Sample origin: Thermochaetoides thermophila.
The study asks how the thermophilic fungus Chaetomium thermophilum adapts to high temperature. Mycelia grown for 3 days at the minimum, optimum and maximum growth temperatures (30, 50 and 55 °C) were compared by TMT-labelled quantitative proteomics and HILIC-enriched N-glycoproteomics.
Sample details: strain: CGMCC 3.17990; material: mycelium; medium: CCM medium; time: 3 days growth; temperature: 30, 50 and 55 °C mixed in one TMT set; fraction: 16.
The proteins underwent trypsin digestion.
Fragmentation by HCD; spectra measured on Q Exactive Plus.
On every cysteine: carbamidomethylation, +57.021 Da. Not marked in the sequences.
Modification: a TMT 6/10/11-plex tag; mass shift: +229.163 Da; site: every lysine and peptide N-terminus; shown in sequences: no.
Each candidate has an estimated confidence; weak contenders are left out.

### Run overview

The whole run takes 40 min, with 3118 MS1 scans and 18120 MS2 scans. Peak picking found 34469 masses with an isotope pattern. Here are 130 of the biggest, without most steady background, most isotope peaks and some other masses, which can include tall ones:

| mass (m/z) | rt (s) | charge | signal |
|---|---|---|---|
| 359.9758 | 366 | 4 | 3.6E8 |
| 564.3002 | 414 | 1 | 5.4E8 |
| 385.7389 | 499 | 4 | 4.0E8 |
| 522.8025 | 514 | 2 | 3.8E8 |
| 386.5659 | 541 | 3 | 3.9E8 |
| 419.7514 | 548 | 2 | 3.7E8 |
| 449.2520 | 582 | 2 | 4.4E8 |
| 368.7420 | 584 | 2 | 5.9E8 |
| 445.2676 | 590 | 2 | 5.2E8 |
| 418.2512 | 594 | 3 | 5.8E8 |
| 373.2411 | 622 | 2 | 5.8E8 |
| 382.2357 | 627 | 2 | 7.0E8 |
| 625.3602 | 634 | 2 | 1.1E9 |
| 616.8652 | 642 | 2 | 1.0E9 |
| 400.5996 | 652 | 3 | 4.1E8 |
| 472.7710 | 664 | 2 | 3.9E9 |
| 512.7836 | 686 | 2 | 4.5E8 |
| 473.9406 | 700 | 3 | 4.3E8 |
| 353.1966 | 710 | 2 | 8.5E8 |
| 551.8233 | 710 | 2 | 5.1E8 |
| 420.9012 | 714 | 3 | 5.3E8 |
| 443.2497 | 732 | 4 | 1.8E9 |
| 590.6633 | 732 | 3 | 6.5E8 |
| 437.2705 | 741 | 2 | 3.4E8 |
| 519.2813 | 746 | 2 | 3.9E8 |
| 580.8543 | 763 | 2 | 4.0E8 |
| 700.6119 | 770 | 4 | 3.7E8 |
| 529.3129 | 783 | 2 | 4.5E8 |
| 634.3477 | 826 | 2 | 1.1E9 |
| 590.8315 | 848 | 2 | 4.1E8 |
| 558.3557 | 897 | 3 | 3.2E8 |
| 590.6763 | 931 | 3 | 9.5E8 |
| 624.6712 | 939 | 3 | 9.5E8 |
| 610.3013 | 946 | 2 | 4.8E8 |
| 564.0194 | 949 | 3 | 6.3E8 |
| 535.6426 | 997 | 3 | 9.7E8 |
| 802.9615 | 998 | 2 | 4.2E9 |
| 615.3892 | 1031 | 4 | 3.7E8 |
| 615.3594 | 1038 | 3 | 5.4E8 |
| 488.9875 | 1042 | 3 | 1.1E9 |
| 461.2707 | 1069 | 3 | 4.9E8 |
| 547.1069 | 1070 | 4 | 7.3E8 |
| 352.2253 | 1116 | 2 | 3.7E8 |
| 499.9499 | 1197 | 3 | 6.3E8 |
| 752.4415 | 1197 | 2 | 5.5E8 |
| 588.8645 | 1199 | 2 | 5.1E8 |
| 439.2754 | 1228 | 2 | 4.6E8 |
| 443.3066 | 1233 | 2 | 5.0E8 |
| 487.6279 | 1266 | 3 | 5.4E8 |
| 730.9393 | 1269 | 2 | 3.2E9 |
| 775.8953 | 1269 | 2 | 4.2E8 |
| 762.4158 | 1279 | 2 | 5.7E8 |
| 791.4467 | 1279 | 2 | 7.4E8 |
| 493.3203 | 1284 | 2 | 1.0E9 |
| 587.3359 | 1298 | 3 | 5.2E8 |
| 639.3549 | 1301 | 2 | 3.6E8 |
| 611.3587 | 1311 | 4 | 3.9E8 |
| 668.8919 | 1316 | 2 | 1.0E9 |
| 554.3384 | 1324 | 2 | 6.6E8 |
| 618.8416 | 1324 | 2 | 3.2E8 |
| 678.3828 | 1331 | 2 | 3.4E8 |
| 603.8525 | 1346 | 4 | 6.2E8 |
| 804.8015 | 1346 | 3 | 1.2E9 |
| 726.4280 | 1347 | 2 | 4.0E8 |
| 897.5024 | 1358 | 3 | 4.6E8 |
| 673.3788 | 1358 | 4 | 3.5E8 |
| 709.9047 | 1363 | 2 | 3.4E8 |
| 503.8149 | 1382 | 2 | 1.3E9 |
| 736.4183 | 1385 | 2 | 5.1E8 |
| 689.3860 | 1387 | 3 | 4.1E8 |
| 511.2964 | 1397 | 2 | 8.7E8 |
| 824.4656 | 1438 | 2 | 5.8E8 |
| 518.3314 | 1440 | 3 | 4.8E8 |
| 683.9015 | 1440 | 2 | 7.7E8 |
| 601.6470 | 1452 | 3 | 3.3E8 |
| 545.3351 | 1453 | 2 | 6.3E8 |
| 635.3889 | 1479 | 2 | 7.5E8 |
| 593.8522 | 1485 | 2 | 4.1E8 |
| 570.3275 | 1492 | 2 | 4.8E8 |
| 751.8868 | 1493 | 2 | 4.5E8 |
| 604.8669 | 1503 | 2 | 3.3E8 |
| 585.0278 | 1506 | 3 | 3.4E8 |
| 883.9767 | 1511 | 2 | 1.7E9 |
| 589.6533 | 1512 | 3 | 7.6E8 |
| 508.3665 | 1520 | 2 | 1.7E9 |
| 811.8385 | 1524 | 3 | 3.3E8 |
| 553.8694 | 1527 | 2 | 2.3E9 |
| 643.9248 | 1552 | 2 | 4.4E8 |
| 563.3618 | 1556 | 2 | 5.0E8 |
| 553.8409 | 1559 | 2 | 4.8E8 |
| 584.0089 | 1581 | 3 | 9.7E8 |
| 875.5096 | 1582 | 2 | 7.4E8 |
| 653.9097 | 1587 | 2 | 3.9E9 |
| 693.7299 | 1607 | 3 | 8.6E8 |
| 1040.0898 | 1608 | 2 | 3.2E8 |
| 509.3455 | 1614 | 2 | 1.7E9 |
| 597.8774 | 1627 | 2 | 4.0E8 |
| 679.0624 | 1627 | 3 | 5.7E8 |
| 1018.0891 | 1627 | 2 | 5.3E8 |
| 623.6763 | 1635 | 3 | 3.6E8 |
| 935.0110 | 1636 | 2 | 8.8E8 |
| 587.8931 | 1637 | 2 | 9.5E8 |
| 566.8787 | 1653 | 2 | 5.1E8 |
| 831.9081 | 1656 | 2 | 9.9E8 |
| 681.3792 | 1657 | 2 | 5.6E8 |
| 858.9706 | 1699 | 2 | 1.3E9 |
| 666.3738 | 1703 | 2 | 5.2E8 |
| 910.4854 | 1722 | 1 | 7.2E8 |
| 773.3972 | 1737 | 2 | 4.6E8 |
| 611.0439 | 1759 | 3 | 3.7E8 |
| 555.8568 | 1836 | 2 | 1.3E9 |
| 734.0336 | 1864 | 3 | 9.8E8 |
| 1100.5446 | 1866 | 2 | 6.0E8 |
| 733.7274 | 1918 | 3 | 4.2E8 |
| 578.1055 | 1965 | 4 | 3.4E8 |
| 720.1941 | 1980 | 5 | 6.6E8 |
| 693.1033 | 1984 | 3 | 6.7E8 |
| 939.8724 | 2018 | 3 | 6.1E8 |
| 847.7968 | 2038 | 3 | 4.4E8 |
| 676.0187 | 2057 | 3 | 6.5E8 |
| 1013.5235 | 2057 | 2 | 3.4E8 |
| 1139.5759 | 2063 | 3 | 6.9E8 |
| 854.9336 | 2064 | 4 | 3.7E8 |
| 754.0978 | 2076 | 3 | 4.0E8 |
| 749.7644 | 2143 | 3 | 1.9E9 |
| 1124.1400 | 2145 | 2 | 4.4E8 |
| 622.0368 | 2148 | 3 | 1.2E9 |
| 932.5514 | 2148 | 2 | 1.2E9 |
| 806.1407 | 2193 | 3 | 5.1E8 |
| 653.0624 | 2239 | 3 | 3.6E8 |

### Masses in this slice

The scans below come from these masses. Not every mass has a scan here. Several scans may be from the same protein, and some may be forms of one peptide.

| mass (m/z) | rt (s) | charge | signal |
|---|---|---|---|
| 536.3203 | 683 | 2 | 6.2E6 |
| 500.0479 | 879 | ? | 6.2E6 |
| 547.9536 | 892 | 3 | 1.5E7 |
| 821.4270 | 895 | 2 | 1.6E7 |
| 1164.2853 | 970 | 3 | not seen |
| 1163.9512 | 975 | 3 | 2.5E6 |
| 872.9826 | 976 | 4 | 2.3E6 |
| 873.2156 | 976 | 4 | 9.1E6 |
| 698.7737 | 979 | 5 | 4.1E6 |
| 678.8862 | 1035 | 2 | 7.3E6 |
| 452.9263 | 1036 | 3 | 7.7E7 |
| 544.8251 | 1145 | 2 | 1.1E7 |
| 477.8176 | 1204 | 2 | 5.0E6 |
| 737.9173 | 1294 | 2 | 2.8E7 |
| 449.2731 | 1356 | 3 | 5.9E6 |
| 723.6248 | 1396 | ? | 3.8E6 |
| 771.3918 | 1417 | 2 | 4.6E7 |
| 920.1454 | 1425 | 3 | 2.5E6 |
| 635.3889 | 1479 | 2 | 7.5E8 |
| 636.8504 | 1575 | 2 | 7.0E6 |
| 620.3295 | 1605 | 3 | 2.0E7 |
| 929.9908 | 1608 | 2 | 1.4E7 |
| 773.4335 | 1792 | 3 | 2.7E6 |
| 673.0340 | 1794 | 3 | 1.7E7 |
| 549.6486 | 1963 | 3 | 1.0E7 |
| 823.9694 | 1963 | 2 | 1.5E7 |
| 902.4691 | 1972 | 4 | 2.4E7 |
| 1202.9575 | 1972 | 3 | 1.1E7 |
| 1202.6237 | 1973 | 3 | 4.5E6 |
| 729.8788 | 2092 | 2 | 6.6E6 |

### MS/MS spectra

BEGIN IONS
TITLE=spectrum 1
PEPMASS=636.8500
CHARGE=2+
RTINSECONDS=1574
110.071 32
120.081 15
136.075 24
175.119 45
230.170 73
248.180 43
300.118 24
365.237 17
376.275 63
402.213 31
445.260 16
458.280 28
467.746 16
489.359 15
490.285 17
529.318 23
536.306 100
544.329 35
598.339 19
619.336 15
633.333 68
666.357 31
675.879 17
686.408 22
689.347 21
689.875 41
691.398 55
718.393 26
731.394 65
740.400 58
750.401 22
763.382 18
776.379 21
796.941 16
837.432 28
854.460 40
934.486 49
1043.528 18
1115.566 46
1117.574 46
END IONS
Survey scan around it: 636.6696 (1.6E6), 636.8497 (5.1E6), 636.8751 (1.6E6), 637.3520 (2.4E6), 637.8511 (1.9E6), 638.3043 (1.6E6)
Peak annotations:
230.170 → whole tag
691.398 → b5
175.119 → y1
854.460 → b6
544.329 → b4
402.213 → y3-NH3
136.075 → Imm-Y
445.260 → b3
120.081 → Imm-F
Call: SGAVFYPFR (high, 99%)

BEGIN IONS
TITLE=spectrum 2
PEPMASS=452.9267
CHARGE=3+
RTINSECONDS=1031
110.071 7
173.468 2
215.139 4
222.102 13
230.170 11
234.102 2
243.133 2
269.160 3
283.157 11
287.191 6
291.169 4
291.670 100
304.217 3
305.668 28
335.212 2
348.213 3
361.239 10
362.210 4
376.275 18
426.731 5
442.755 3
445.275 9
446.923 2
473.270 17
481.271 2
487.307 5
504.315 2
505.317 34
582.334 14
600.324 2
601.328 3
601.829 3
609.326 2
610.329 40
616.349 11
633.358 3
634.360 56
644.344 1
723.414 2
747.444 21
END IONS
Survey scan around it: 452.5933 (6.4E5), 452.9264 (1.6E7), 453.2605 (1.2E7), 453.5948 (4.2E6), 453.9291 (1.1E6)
Peak annotations:
634.360 → y3
610.329 → b3
505.317 → y2
305.668 → b3²⁺
747.444 → y4
376.275 → y1
473.270 → b2
582.334 → a3
230.170 → whole tag
616.349 → y3-H2O
445.275 → a2
110.071 → Imm-H
287.191 → b1
426.731 → b5²⁺
487.307 → y2-H2O
215.139 → internal LE-CO
362.210 → b4²⁺
442.755 → y5²⁺
243.133 → internal LE
446.923 → precursor-H2O³⁺
723.414 → b4
Call: GWHLEEK (high, 99%)

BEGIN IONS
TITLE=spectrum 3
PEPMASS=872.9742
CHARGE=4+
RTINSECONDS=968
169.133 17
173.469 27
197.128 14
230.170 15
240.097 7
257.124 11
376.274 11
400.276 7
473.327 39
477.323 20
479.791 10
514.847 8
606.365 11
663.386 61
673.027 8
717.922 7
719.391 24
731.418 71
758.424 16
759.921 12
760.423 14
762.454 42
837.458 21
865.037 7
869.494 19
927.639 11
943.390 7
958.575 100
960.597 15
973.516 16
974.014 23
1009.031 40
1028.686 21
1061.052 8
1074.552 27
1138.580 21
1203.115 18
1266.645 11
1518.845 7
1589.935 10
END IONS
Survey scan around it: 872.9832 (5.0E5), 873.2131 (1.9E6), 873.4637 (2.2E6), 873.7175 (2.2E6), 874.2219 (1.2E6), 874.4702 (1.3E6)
Peak annotations:
958.575 → y7
731.418 → b11²⁺
663.386 → y4
762.454 → y5
473.327 → a3
477.323 → y2
169.133 → internal PV-CO
758.424 → b6
230.170 → whole tag
197.128 → internal PV
376.274 → y1
606.365 → y3
257.124 → internal QQ
479.791 → y7²⁺
400.276 → b2
Call: AVTAADTTSGKPNGSQAMQQQPVVGETK (fairly high, 90%)

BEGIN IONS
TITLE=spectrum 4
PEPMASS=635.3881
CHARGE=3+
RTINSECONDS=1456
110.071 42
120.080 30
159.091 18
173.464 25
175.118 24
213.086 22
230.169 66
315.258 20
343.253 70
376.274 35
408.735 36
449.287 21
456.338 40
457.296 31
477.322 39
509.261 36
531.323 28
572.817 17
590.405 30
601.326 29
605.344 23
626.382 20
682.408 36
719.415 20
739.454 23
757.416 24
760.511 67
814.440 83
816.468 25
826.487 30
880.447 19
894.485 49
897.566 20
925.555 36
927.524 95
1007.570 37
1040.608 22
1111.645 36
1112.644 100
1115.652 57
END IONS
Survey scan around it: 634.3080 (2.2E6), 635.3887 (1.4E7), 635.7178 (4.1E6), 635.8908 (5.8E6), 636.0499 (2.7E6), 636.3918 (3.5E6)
Peak annotations:
760.511 → y5
230.169 → whole tag
894.485 → b6
110.071 → Imm-H
477.322 → y2
1007.570 → b7
682.408 → b4
376.274 → y1
457.296 → b2
590.405 → y3
601.326 → b9²⁺
449.287 → y6²⁺
897.566 → y6
572.817 → b8²⁺
Call: NLPQPDLHGLITK (fairly high, 90%)
Likely interfering peptide: LIGPESVIGR, 2+, precursor 635.39. Ions: y1 175.118, b2 456.338, y5 531.323, b5 739.454, y7 757.416, y8 814.440, b6 826.487, b7 925.555, y9 927.524

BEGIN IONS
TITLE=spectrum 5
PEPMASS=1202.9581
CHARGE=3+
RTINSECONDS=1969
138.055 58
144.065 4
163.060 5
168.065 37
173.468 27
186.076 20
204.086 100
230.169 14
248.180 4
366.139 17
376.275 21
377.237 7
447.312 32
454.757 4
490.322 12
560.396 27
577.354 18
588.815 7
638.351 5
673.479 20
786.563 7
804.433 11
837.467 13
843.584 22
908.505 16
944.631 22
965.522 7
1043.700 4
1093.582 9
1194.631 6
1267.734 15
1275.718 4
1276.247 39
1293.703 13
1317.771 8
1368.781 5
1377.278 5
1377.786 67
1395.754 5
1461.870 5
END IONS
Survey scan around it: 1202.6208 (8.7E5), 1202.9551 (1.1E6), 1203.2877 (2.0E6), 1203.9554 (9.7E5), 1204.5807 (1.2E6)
Peak annotations:
204.086 → HexNAc
1377.786 → Y1²⁺
138.055 → HexNAc fragment
1276.247 → Y0²⁺
168.065 → HexNAc-2H2O
447.312 → y2
560.396 → y3
843.584 → y6
944.631 → y7
376.275 → y1
673.479 → y4
186.076 → HexNAc-H2O
577.354 → b3
366.139 → HexHexNAc
908.505 → b6
230.169 → whole tag
837.467 → b5
1293.703 → b10
490.322 → b2
1093.582 → b8
377.237 → b1
786.563 → y5
965.522 → b7
1194.631 → b9
1043.700 → y8
144.065 → HexNAc fragment
Call: FISPYAGQTVTN[Glycan:HexNAc2Hex4]VTGLLIAK isolated at M+1 (fairly high, 90%)

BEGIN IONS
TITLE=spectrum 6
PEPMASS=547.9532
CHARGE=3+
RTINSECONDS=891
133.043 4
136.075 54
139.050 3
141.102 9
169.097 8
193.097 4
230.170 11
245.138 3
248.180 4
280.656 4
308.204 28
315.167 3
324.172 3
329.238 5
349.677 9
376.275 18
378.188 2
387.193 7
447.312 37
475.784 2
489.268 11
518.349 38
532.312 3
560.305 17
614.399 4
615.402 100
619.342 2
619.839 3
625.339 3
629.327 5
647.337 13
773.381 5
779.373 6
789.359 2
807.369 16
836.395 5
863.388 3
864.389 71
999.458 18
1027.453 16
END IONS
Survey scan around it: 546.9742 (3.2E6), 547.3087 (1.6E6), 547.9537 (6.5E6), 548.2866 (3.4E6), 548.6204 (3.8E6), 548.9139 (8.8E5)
Peak annotations:
615.402 → y4
864.389 → b6
136.075 → Imm-Y
518.349 → y3
447.312 → y2
308.204 → y4²⁺
999.458 → a7
376.275 → y1
560.305 → b3
1027.453 → b7
807.369 → b5
647.337 → b4
489.268 → b2
230.170 → whole tag
141.102 → internal PA-CO
169.097 → internal PA
779.373 → a5
329.238 → b1
629.327 → b4-H2O
836.395 → a6
133.043 → Imm-C(cam)
532.312 → a3
619.342 → a4
789.359 → b5-H2O
Call: VCASCGYPAAK (high, 99%)

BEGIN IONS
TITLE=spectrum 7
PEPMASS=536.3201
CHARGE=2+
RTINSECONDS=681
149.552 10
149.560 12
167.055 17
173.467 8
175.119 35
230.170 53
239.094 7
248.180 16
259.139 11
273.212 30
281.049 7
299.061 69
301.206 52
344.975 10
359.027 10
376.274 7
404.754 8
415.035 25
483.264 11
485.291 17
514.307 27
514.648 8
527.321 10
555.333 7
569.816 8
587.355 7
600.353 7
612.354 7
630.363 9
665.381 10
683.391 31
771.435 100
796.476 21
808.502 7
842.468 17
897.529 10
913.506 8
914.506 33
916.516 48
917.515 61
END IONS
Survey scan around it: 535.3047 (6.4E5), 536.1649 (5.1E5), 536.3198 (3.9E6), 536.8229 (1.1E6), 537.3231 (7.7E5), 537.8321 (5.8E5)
Peak annotations:
771.435 → y7
230.170 → whole tag
301.206 → b1
175.119 → y1
683.391 → b5
273.212 → a1
796.476 → b6
485.291 → b3
259.139 → y2-NH3
897.529 → b7
527.321 → precursor-H2O²⁺
665.381 → b5-H2O
587.355 → y5
Call: APSPTLTR (fairly high, 95%)

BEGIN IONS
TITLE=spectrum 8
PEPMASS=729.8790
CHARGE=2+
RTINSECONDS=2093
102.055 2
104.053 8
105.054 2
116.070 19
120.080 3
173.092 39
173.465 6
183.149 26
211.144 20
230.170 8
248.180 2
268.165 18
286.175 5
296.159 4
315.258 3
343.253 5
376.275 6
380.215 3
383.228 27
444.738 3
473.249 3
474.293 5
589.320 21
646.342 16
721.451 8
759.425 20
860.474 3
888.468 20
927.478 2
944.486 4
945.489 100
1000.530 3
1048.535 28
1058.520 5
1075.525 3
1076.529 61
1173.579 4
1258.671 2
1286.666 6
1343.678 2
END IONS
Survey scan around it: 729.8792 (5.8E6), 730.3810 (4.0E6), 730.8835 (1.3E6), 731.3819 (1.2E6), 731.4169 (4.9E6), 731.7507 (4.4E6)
Peak annotations:
945.489 → b7
1076.529 → b8
173.092 → y2
1048.535 → a8
383.228 → y4
183.149 → internal PL-CO
589.320 → b3
759.425 → b5
211.144 → internal PL
888.468 → b6
116.070 → y1
268.165 → y3-H2O
646.342 → b4
104.053 → Imm-M
230.170 → whole tag
1286.666 → b10
343.253 → b1
474.293 → b2
1058.520 → b8-H2O
286.175 → y3
1173.579 → b9
860.474 → a6
315.258 → a1
1258.671 → a10
927.478 → b7-H2O
1343.678 → b11
102.055 → Imm-E
Call: LMDGLEGMPLGP (high, 99%)

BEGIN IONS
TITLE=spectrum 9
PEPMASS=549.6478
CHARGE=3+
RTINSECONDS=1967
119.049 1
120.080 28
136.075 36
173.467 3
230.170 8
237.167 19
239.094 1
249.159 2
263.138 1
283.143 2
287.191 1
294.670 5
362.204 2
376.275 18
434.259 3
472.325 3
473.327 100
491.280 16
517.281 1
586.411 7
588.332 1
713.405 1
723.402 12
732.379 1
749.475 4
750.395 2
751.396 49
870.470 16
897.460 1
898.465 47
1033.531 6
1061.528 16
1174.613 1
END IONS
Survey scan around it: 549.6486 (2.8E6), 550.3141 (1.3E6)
Peak annotations:
473.327 → y2
751.396 → b5
898.465 → b6
136.075 → Imm-Y
120.080 → Imm-F
237.167 → y2²⁺
376.275 → y1
870.470 → a6
491.280 → b3
1061.528 → b7
723.402 → a5
230.170 → whole tag
586.411 → y3
1033.531 → a7
749.475 → y4
434.259 → b2
1174.613 → b8
588.332 → b4
287.191 → b1
Call: GFGPYFYLPK (high, 99%)

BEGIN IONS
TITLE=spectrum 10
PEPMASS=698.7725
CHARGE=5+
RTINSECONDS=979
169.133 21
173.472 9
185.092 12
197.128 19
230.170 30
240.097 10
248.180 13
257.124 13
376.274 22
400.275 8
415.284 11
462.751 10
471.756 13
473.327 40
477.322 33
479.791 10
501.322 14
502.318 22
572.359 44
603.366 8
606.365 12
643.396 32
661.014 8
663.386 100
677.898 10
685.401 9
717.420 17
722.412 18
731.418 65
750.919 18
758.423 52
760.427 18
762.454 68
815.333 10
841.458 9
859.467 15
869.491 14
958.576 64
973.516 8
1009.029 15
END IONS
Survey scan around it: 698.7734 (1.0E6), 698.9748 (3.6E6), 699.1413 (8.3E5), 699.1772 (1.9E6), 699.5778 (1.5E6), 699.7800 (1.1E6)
Against scan 3, this peptide measures about 0.96 Da heavier. Shared peaks include that scan's b11²⁺, y1, y2, y3, y4, y5, y7 and y7²⁺.
Peak annotations:
663.386 → y4
762.454 → y5
731.418 → b11²⁺
958.576 → y7
758.423 → b6
572.359 → b4
473.327 → a3
477.322 → y2
643.396 → b5
230.170 → whole tag
376.274 → y1
502.318 → internal SGK
169.133 → internal PV-CO
197.128 → internal PV
722.412 → b11-H2O²⁺
859.467 → b7
1009.029 → b17²⁺
501.322 → b3
257.124 → internal QQ
606.365 → y3
415.284 → internal GK
479.791 → y7²⁺
841.458 → b7-H2O
400.275 → b2
603.366 → internal TSGK
973.516 → b16²⁺
Call: AVTAADTTSGKPN[Deamidated]GSQAMQQQPVVGETK (fairly high, 85%) or AVTAADTTSGKPNGSQ[Deamidated]AMQQQPVVGETK (very low, 5%)

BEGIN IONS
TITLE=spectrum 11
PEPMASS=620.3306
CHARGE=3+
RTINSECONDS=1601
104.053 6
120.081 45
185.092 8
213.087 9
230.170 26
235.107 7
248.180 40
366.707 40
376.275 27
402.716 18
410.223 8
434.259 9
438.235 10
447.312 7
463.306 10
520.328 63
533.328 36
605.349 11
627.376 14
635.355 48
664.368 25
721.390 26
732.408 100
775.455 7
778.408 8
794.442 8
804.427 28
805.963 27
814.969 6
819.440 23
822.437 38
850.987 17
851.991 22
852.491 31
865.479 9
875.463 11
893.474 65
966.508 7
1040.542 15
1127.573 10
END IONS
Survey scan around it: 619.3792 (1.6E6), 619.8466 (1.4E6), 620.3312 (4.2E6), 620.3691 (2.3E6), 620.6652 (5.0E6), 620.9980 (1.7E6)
Peak annotations:
732.408 → y5
893.474 → b7
520.328 → y3
635.355 → y4
120.081 → Imm-F
366.707 → y5²⁺
822.437 → b6
533.328 → b3
804.427 → b6-H2O
376.275 → y1
721.390 → b5
230.170 → whole tag
664.368 → b4
819.440 → y6
1040.542 → b8
875.463 → b7-H2O
463.306 → y2
1127.573 → b9
213.087 → internal PD
434.259 → b2
865.479 → a7
410.223 → y6²⁺
794.442 → a6
185.092 → internal SP
966.508 → y7
235.107 → internal FS
104.053 → Imm-M
Call: GFVMGTAFSPDGSK (high, 99%)

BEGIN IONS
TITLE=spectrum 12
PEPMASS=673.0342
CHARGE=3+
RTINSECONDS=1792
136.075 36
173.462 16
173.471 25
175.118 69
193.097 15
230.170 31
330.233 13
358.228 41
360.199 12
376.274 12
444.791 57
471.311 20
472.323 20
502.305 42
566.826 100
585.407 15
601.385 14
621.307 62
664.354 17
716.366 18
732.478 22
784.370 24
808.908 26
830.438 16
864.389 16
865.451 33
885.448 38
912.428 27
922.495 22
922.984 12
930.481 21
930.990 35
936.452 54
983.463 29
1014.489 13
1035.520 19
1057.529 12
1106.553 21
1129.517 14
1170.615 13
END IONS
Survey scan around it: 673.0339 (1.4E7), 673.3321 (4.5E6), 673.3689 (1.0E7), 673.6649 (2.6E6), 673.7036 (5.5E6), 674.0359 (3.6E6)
Peak annotations:
566.826 → y9²⁺
175.118 → y1
444.791 → y7²⁺
502.305 → y8²⁺
358.228 → b1
885.448 → b6
865.451 → b13²⁺
230.170 → whole tag
808.908 → b12²⁺
732.478 → y6
471.311 → b2
472.323 → y4
664.354 → y11-NH3²⁺
830.438 → y14²⁺
585.407 → y5
1129.517 → b8
1014.489 → b7
330.233 → a1
Call: QISDPDEDRFLALLR (high, 99%)

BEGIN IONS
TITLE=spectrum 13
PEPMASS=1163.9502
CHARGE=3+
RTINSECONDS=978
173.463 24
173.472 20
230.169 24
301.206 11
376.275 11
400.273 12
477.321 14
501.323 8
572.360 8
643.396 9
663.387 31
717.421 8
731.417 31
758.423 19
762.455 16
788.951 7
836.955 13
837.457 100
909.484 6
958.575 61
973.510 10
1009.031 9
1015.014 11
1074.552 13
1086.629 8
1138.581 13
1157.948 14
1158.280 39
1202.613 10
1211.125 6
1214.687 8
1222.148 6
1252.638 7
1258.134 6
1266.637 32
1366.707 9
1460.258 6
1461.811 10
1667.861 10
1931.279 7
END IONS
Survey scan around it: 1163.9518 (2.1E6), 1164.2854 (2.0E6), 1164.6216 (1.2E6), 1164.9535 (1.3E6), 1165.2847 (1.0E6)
Same neutral mass as scan 10, at another charge and at about the same time. Shared peaks include scan 10's b11²⁺, b16²⁺, b17²⁺, y1, y2, y4, y5 and y7.
Peak annotations:
837.457 → b13²⁺
958.575 → y7
1158.280 → precursor-NH3³⁺
1266.637 → b21²⁺
731.417 → b11²⁺
663.387 → y4
230.169 → whole tag
758.423 → b6
762.455 → y5
1157.948 → precursor-H2O³⁺
477.321 → y2
1138.581 → b19²⁺
1074.552 → b18²⁺
400.273 → b2
301.206 → b1
376.275 → y1
1015.014 → y17²⁺
1202.613 → b20²⁺
973.510 → b16²⁺
1366.707 → y22²⁺
643.396 → b5
1009.031 → b17²⁺
572.360 → b4
1086.629 → y8
501.323 → b3
1214.687 → y9
1258.134 → b21-NH3²⁺
909.484 → b15²⁺
1222.148 → y19²⁺
Call: AVTAADTTSGKPN[Deamidated]GSQAMQQQPVVGETK (high, 98%)

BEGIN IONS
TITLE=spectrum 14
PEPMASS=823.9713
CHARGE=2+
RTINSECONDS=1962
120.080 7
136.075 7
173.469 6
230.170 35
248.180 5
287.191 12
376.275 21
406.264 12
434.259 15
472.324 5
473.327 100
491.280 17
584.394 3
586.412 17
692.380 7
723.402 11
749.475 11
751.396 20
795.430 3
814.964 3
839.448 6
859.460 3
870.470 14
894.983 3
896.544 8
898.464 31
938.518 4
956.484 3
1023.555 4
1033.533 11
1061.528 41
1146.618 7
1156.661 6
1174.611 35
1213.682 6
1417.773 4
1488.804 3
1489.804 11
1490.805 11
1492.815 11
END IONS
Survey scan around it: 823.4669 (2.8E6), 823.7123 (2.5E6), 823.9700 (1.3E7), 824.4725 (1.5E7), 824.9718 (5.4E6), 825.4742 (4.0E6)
Same neutral mass as scan 9, in a different charge state and at about the same time. Shared peaks include that scan's b5, b6, b7, b8, y1, y2, y3 and y4.
Peak annotations:
473.327 → y2
1061.528 → b7
1174.611 → b8
230.170 → whole tag
898.464 → b6
376.275 → y1
751.396 → b5
491.280 → b3
586.412 → y3
434.259 → b2
870.470 → a6
287.191 → b1
406.264 → a2
1033.533 → a7
723.402 → a5
749.475 → y4
896.544 → y5
1146.618 → a8
136.075 → Imm-Y
120.080 → Imm-F
1213.682 → y8
1156.661 → y7
814.964 → precursor-H2O²⁺
Call: GFGPYFYLPK (high, 99%)

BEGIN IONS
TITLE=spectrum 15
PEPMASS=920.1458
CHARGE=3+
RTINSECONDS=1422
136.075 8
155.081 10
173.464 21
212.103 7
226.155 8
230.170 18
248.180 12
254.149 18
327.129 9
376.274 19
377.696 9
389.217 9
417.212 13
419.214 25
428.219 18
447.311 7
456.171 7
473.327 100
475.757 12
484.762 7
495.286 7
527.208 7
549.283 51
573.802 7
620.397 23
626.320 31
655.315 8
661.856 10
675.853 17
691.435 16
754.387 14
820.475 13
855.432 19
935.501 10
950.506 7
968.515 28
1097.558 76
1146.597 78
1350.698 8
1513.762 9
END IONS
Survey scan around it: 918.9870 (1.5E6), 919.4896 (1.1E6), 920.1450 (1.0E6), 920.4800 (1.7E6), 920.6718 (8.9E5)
Peak annotations:
473.327 → y2
1146.597 → y8
1097.558 → b8
549.283 → b8²⁺
626.320 → b10²⁺
968.515 → b7
419.214 → b6-H2O²⁺
620.397 → y3
855.432 → b6
376.274 → y1
254.149 → internal PGV
428.219 → b6²⁺
230.170 → whole tag
675.853 → b11²⁺
691.435 → y4
754.387 → b5
820.475 → y5
417.212 → internal PGVY
475.757 → b7-H2O²⁺
935.501 → y6
155.081 → internal PG
377.696 → b5²⁺
1513.762 → b12
327.129 → internal PND
136.075 → Imm-Y
655.315 → b4
1350.698 → b11
484.762 → b7²⁺
527.208 → internal PNDEA
456.171 → internal PNDE
950.506 → b7-H2O
212.103 → internal PN
573.802 → y8²⁺
495.286 → b3
Call: AGHCVTIEPGVYVPNDEAFPK (high, 99%)

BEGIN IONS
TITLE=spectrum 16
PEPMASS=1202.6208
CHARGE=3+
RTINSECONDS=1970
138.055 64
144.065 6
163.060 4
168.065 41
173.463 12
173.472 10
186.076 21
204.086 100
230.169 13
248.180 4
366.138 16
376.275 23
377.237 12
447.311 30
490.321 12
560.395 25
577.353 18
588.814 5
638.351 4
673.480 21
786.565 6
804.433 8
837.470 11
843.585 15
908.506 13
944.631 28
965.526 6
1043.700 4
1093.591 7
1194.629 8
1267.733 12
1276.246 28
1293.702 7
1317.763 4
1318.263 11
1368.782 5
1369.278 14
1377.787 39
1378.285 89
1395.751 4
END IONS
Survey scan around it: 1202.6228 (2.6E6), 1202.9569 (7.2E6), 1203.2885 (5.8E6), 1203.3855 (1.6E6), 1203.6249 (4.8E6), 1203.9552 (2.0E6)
Peak annotations:
204.086 → HexNAc
1378.285 → Y1²⁺ isotope
138.055 → HexNAc fragment
168.065 → HexNAc-2H2O
1377.787 → Y1²⁺
447.311 → y2
944.631 → y7
1276.246 → Y0²⁺
560.395 → y3
376.275 → y1
673.480 → y4
186.076 → HexNAc-H2O
577.353 → b3
366.138 → HexHexNAc
843.585 → y6
908.506 → b6
230.169 → whole tag
490.321 → b2
377.237 → b1
837.470 → b5
1194.629 → b9
1093.591 → b8
1293.702 → b10
965.526 → b7
786.565 → y5
144.065 → HexNAc fragment
1043.700 → y8
Call: FISPYAGQTVTN[Glycan:HexNAc2Hex4]VTGLLIAK (fairly high, 90%)

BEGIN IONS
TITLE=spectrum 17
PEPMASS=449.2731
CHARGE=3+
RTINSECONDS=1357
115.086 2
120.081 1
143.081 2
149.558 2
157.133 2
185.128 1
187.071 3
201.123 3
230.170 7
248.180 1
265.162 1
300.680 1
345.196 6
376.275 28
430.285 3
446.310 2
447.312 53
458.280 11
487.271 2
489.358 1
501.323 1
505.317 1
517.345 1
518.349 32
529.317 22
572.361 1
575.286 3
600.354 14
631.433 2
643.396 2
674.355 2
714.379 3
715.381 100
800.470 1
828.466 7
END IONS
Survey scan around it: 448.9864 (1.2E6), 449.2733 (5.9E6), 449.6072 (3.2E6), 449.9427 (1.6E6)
Peak annotations:
715.381 → b5
447.312 → y2
518.349 → y3
376.275 → y1
529.317 → b3
600.354 → b4
458.280 → b2
828.466 → b6
230.170 → whole tag
345.196 → b1
430.285 → a2
187.071 → internal AD
631.433 → y4
115.086 → internal AA-CO
143.081 → internal AA
157.133 → internal IA-CO
572.361 → a4
800.470 → y6-NH3
185.128 → internal IA
Call: DIAADLAAK (high, 99%)

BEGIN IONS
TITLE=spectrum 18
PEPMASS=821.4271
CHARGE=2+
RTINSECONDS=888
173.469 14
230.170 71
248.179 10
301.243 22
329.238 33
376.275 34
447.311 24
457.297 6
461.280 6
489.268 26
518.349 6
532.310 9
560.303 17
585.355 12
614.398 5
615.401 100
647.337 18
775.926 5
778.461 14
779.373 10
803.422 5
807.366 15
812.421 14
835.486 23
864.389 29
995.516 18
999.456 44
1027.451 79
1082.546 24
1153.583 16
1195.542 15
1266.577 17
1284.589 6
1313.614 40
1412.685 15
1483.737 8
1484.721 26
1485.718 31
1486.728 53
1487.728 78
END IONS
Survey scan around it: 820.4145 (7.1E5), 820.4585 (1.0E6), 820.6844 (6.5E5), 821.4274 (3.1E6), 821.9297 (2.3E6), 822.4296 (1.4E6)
The same neutral mass as scan 6, in a different charge state and at about the same time. Shared peaks include scan 6's b4, b5, b6, b7, y1, y2, y3 and y4.
Peak annotations:
615.401 → y4
1027.451 → b7
230.170 → whole tag
999.456 → a7
1313.614 → y10
376.275 → y1
329.238 → b1
864.389 → b6
489.268 → b2
447.311 → y2
1082.546 → y8
835.486 → y6
301.243 → a1
995.516 → y7
647.337 → b4
560.303 → b3
1266.577 → b10
1153.583 → y9
1195.542 → b9
807.366 → b5
812.421 → precursor-H2O²⁺
778.461 → y5
779.373 → a5
532.310 → a3
518.349 → y3
Call: VCASCGYPAAK (high, 99%)

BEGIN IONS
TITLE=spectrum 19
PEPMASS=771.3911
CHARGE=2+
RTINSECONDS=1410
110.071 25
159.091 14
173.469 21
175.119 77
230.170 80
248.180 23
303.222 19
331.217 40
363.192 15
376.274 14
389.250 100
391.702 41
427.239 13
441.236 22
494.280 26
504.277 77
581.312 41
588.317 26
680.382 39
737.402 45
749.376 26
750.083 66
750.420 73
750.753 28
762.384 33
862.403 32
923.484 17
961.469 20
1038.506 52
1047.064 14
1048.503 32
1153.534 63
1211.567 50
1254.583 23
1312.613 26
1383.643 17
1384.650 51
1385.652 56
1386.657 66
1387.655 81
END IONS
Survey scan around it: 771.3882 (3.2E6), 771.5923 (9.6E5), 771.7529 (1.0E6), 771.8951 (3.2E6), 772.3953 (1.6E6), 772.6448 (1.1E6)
Peak annotations:
389.250 → y3
230.170 → whole tag
504.277 → y4
175.119 → y1
1153.534 → b8
1038.506 → b7
1211.567 → y10
737.402 → b5
581.312 → b3
331.217 → b1
680.382 → b4
762.384 → precursor-H2O²⁺
862.403 → y7
1048.503 → y9
494.280 → b2
1254.583 → b9
961.469 → y8
303.222 → a1
923.484 → b6
159.091 → Imm-W
Call: TYSVGWDDTLR (high, 99%)

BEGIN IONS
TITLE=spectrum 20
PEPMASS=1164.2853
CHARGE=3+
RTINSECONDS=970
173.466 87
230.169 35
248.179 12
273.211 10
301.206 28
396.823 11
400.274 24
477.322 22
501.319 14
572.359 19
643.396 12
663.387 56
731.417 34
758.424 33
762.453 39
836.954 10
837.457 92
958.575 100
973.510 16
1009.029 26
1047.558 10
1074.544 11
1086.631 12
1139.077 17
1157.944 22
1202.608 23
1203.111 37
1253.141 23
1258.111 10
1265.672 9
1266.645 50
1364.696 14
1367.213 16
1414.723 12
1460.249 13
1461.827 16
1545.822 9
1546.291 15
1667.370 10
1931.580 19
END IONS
Peak annotations:
958.575 → y7
837.457 → b13²⁺
663.387 → y4
1266.645 → b21²⁺
762.453 → y5
1203.111 → b20²⁺ isotope
230.169 → whole tag
731.417 → b11²⁺
758.424 → b6
301.206 → b1
1009.029 → b17²⁺
400.274 → b2
1202.608 → b20²⁺
1157.944 → precursor-H2O³⁺
477.322 → y2
572.359 → b4
973.510 → b16²⁺
1461.827 → b11
1364.696 → b23²⁺
501.319 → b3
1086.631 → y8
643.396 → b5
1074.544 → b18²⁺
1258.111 → b21-NH3²⁺
836.954 → y13²⁺
1047.558 → b9
273.211 → a1
1265.672 → y20²⁺
Call: AVTAADTTSGKPN[Deamidated]GSQAMQQQPVVGETK isolated at M+1 (fairly high, 90%)

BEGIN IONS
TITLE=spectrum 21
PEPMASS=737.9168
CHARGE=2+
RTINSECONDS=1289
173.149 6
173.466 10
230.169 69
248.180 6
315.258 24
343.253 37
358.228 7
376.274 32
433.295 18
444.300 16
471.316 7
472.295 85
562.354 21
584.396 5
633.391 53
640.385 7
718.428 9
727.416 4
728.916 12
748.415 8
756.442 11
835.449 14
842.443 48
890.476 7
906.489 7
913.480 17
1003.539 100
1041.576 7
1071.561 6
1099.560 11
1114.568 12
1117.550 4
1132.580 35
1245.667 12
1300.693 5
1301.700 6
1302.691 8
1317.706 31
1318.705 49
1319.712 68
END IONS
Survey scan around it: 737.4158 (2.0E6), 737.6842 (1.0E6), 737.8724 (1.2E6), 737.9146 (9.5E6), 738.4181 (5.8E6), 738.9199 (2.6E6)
Peak annotations:
1003.539 → y7
472.295 → b2
230.169 → whole tag
633.391 → y3
842.443 → b6
343.253 → b1
1132.580 → y8
376.274 → y1
315.258 → a1
562.354 → y2
913.480 → b7
444.300 → a2
835.449 → y5
1114.568 → y8-H2O
728.916 → precursor-H2O²⁺
1099.560 → b8
748.415 → y4
640.385 → b4
906.489 → y6
1071.561 → a8
727.416 → b5
Call: IEPASDAWK (high, 99%)
Likely interfering peptide: QLLGDAVDGK, 2+, precursor 737.44. Ions: y2 433.295, b3 584.396, y5 718.428, b5 756.442, y7 890.476, b8 1041.576

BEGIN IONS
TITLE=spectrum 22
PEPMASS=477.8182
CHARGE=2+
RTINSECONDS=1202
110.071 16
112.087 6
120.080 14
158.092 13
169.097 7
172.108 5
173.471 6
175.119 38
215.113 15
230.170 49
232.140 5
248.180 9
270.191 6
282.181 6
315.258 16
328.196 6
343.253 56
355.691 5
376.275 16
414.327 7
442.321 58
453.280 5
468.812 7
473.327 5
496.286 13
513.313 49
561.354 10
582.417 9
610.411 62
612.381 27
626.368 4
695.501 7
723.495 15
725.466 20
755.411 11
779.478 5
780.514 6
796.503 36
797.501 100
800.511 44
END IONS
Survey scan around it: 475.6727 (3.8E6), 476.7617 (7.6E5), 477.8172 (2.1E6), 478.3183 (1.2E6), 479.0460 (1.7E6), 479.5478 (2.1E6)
Peak annotations:
610.411 → b4
442.321 → b2
343.253 → b1
230.170 → whole tag
513.313 → y5
175.119 → y1
612.381 → y6
315.258 → a1
723.495 → b5
215.113 → y2-NH3
158.092 → y1-NH3
496.286 → y5-NH3
582.417 → a4
414.327 → a2
695.501 → a5
169.097 → internal PA
468.812 → precursor-H2O²⁺
780.514 → b6
112.087 → Imm-R-NH3
328.196 → y3-NH3
282.181 → internal PAI
232.140 → y2
Call: LVPAIGR (high, 99%)

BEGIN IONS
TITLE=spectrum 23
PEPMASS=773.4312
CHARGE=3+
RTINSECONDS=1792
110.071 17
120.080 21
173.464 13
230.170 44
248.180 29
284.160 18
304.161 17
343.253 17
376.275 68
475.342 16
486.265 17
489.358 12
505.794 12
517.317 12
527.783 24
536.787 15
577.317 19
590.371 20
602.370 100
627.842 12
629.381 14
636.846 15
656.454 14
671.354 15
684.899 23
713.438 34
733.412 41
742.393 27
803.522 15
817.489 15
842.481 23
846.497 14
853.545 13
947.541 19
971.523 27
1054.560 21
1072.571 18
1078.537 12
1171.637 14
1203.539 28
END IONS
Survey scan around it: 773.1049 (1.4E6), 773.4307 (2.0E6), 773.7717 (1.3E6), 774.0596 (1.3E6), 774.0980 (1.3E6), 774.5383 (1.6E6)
Peak annotations:
602.370 → y3
376.275 → y1
230.170 → whole tag
733.412 → y4
713.438 → b5
971.523 → b7
842.481 → b6
1054.560 → b8-H2O
947.541 → y6
284.160 → internal VSP
1072.571 → b8
1171.637 → b9
846.497 → y5
517.317 → b3
Call: TVSPVEETVTVTLMPEK (high, 99%)

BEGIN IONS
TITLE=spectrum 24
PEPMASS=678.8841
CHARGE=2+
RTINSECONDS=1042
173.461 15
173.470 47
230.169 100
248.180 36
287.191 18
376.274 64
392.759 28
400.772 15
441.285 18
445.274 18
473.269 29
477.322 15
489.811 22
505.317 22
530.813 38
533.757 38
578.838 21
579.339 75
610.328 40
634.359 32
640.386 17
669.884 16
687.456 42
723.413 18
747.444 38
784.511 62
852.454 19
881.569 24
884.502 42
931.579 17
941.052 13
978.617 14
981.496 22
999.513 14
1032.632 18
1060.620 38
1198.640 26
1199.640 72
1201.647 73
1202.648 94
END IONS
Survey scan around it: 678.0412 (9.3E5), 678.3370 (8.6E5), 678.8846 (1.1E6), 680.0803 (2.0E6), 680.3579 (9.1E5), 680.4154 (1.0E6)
Same neutral mass as scan 2, at another charge and at about the same time. The peaks in common include scan 2's b1, b2, b3, b4, y1, y2, y3 and y4.
Peak annotations:
230.169 → whole tag
376.274 → y1
884.502 → y5
610.328 → b3
747.444 → y4
634.359 → y3
473.269 → b2
505.317 → y2
981.496 → b6
852.454 → b5
723.413 → b4
287.191 → b1
445.274 → a2
669.884 → precursor-H2O²⁺
Call: GWHLEEK (high, 99%)

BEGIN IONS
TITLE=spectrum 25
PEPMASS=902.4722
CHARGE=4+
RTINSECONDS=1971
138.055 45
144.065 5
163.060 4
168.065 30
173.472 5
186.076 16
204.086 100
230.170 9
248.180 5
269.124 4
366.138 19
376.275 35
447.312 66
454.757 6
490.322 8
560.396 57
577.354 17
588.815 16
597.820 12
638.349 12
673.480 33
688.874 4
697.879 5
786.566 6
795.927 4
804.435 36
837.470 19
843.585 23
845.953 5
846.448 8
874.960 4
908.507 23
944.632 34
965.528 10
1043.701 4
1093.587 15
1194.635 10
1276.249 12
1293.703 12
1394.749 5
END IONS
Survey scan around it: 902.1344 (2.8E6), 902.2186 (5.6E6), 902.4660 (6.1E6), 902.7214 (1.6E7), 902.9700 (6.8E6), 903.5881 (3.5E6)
Peak annotations: no assignments
Call: unknown

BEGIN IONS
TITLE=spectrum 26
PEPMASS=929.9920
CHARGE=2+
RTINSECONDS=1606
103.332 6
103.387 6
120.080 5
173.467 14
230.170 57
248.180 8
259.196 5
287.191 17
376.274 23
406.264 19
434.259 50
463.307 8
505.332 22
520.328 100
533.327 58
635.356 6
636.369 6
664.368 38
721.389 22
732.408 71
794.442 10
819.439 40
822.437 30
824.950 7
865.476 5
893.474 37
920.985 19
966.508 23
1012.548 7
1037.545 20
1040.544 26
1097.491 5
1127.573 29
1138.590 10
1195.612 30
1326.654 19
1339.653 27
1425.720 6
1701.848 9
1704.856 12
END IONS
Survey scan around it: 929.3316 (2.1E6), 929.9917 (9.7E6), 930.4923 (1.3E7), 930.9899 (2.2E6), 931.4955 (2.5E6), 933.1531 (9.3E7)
The same neutral mass as scan 11, in a different charge state and at about the same time. Recurring here: scan 11's b9, y1, y2, y3, y4, y5, y6 and y7.
Peak annotations:
520.328 → y3
732.408 → y5
533.327 → b3
230.170 → whole tag
434.259 → b2
819.439 → y6
664.368 → b4
893.474 → b7
822.437 → b6
1195.612 → y10
1127.573 → b9
1339.653 → b11
1040.544 → b8
376.274 → y1
966.508 → y7
721.389 → b5
505.332 → a3
1037.545 → y8
920.985 → precursor-H2O²⁺
1326.654 → y11
406.264 → a2
287.191 → b1
794.442 → a6
1138.590 → y9
463.307 → y2
1012.548 → a8
1425.720 → y12
636.369 → a4
635.356 → y4
259.196 → a1
865.476 → a7
120.080 → Imm-F
Call: GFVMGTAFSPDGSK (high, 99%)

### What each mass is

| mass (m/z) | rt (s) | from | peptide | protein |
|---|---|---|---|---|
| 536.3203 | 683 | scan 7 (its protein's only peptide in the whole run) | APSPTLTR | Putative mitochondrial fusion protein (G0S5P5) (rests on one peptide) |
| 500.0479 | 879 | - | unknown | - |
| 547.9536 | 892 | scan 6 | VCASCGYPAAK | Ribosomal protein L37 (G0S101) |
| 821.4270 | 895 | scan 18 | VCASCGYPAAK | Ribosomal protein L37 (G0S101) |
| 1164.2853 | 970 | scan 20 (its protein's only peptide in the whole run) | AVTAADTTSGKPN[Deamidated]GSQAMQQQPVVGETK isolated at M+1 | Uncharacterized protein (G0S0W0) (rests on one peptide) |
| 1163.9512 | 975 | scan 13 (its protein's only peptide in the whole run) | AVTAADTTSGKPN[Deamidated]GSQAMQQQPVVGETK | Uncharacterized protein (G0S0W0) (rests on one peptide) |
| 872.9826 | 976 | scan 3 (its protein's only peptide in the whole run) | AVTAADTTSGKPNGSQAMQQQPVVGETK | Uncharacterized protein (G0S0W0) (rests on one peptide) |
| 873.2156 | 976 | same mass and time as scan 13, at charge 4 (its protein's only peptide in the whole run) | AVTAADTTSGKPN[Deamidated]GSQAMQQQPVVGETK | Uncharacterized protein (G0S0W0) (rests on one peptide) |
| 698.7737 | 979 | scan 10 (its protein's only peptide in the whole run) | AVTAADTTSGKPN[Deamidated]GSQAMQQQPVVGETK (site uncertain) | Uncharacterized protein (G0S0W0) (rests on one peptide) |
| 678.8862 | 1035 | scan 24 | GWHLEEK | Malate synthase (G0S166) |
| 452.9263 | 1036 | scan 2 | GWHLEEK | Malate synthase (G0S166) |
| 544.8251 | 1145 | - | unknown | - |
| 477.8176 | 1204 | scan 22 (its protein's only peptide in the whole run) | LVPAIGR | C3H1-type domain-containing protein (G0S2Y3) (rests on one peptide) |
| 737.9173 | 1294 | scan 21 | IEPASDAWK | Endonuclease/exonuclease/phosphatase domain-containing protein (G0SEN2) |
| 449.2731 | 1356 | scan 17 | DIAADLAAK | Malate synthase (G0S166) |
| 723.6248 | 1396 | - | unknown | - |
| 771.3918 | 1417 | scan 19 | TYSVGWDDTLR | Putative actin cortical patch component protein (G0S9J1) |
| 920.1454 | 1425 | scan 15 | AGHCVTIEPGVYVPNDEAFPK | Xaa-Pro aminopeptidase (G0SA15) |
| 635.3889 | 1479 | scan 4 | NLPQPDLHGLITK | Sorting nexin MVP1 (G0SFU7) |
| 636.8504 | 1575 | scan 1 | SGAVFYPFR | Xaa-Pro aminopeptidase (G0SA15) |
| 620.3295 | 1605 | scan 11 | GFVMGTAFSPDGSK | Putative actin cortical patch component protein (G0S9J1) |
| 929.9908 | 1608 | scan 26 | GFVMGTAFSPDGSK | Putative actin cortical patch component protein (G0S9J1) |
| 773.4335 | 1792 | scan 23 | TVSPVEETVTVTLMPEK | Sorting nexin MVP1 (G0SFU7) |
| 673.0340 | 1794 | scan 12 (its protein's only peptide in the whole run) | QISDPDEDRFLALLR | Putative recessive suppressor of secretory protein (G0SHY3) (rests on one peptide) |
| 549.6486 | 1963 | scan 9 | GFGPYFYLPK | Malate synthase (G0S166) |
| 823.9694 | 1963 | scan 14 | GFGPYFYLPK | Malate synthase (G0S166) |
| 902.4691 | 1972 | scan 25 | unknown | - |
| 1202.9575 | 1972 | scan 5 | FISPYAGQTVTN[Glycan:HexNAc2Hex4]VTGLLIAK isolated at M+1 | Endonuclease/exonuclease/phosphatase domain-containing protein (G0SEN2) |
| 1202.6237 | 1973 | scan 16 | FISPYAGQTVTN[Glycan:HexNAc2Hex4]VTGLLIAK | Endonuclease/exonuclease/phosphatase domain-containing protein (G0SEN2) |
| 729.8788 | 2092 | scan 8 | LMDGLEGMPLGP | Sorting nexin MVP1 (G0SFU7) |

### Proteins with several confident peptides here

- Scans 1 and 15: 2 peptides of Xaa-Pro aminopeptidase (CTHT_0040650, G0SA15, Chaetomium thermophilum). These scans cover residues 94-102 and 429-449 of its 487 residues.
- Scans 2, 9, 14, 17 and 24: 3 peptides of Malate synthase (CTHT_0012510, G0S166, Chaetomium thermophilum). These scans cover residues 171-177, 208-217 and 487-495 of its 542 residues.
- Scans 4, 8 and 23: 3 peptides of Sorting nexin MVP1 (CTHT_0072190, G0SFU7, Chaetomium thermophilum). These scans cover residues 165-177, 339-355 and 712-723 of its 723 residues.
- Scans 5, 16 and 21: 2 peptides of Endonuclease/exonuclease/phosphatase domain-containing protein (CTHT_0064350, G0SEN2, Chaetomium thermophilum). These scans cover residues 32-51 and 438-446 of its 616 residues.
- Scans 11, 19 and 26: 2 peptides of Putative actin cortical patch component protein (CTHT_0046070, G0S9J1, Chaetomium thermophilum). These scans cover residues 190-203 and 384-394 of its 613 residues.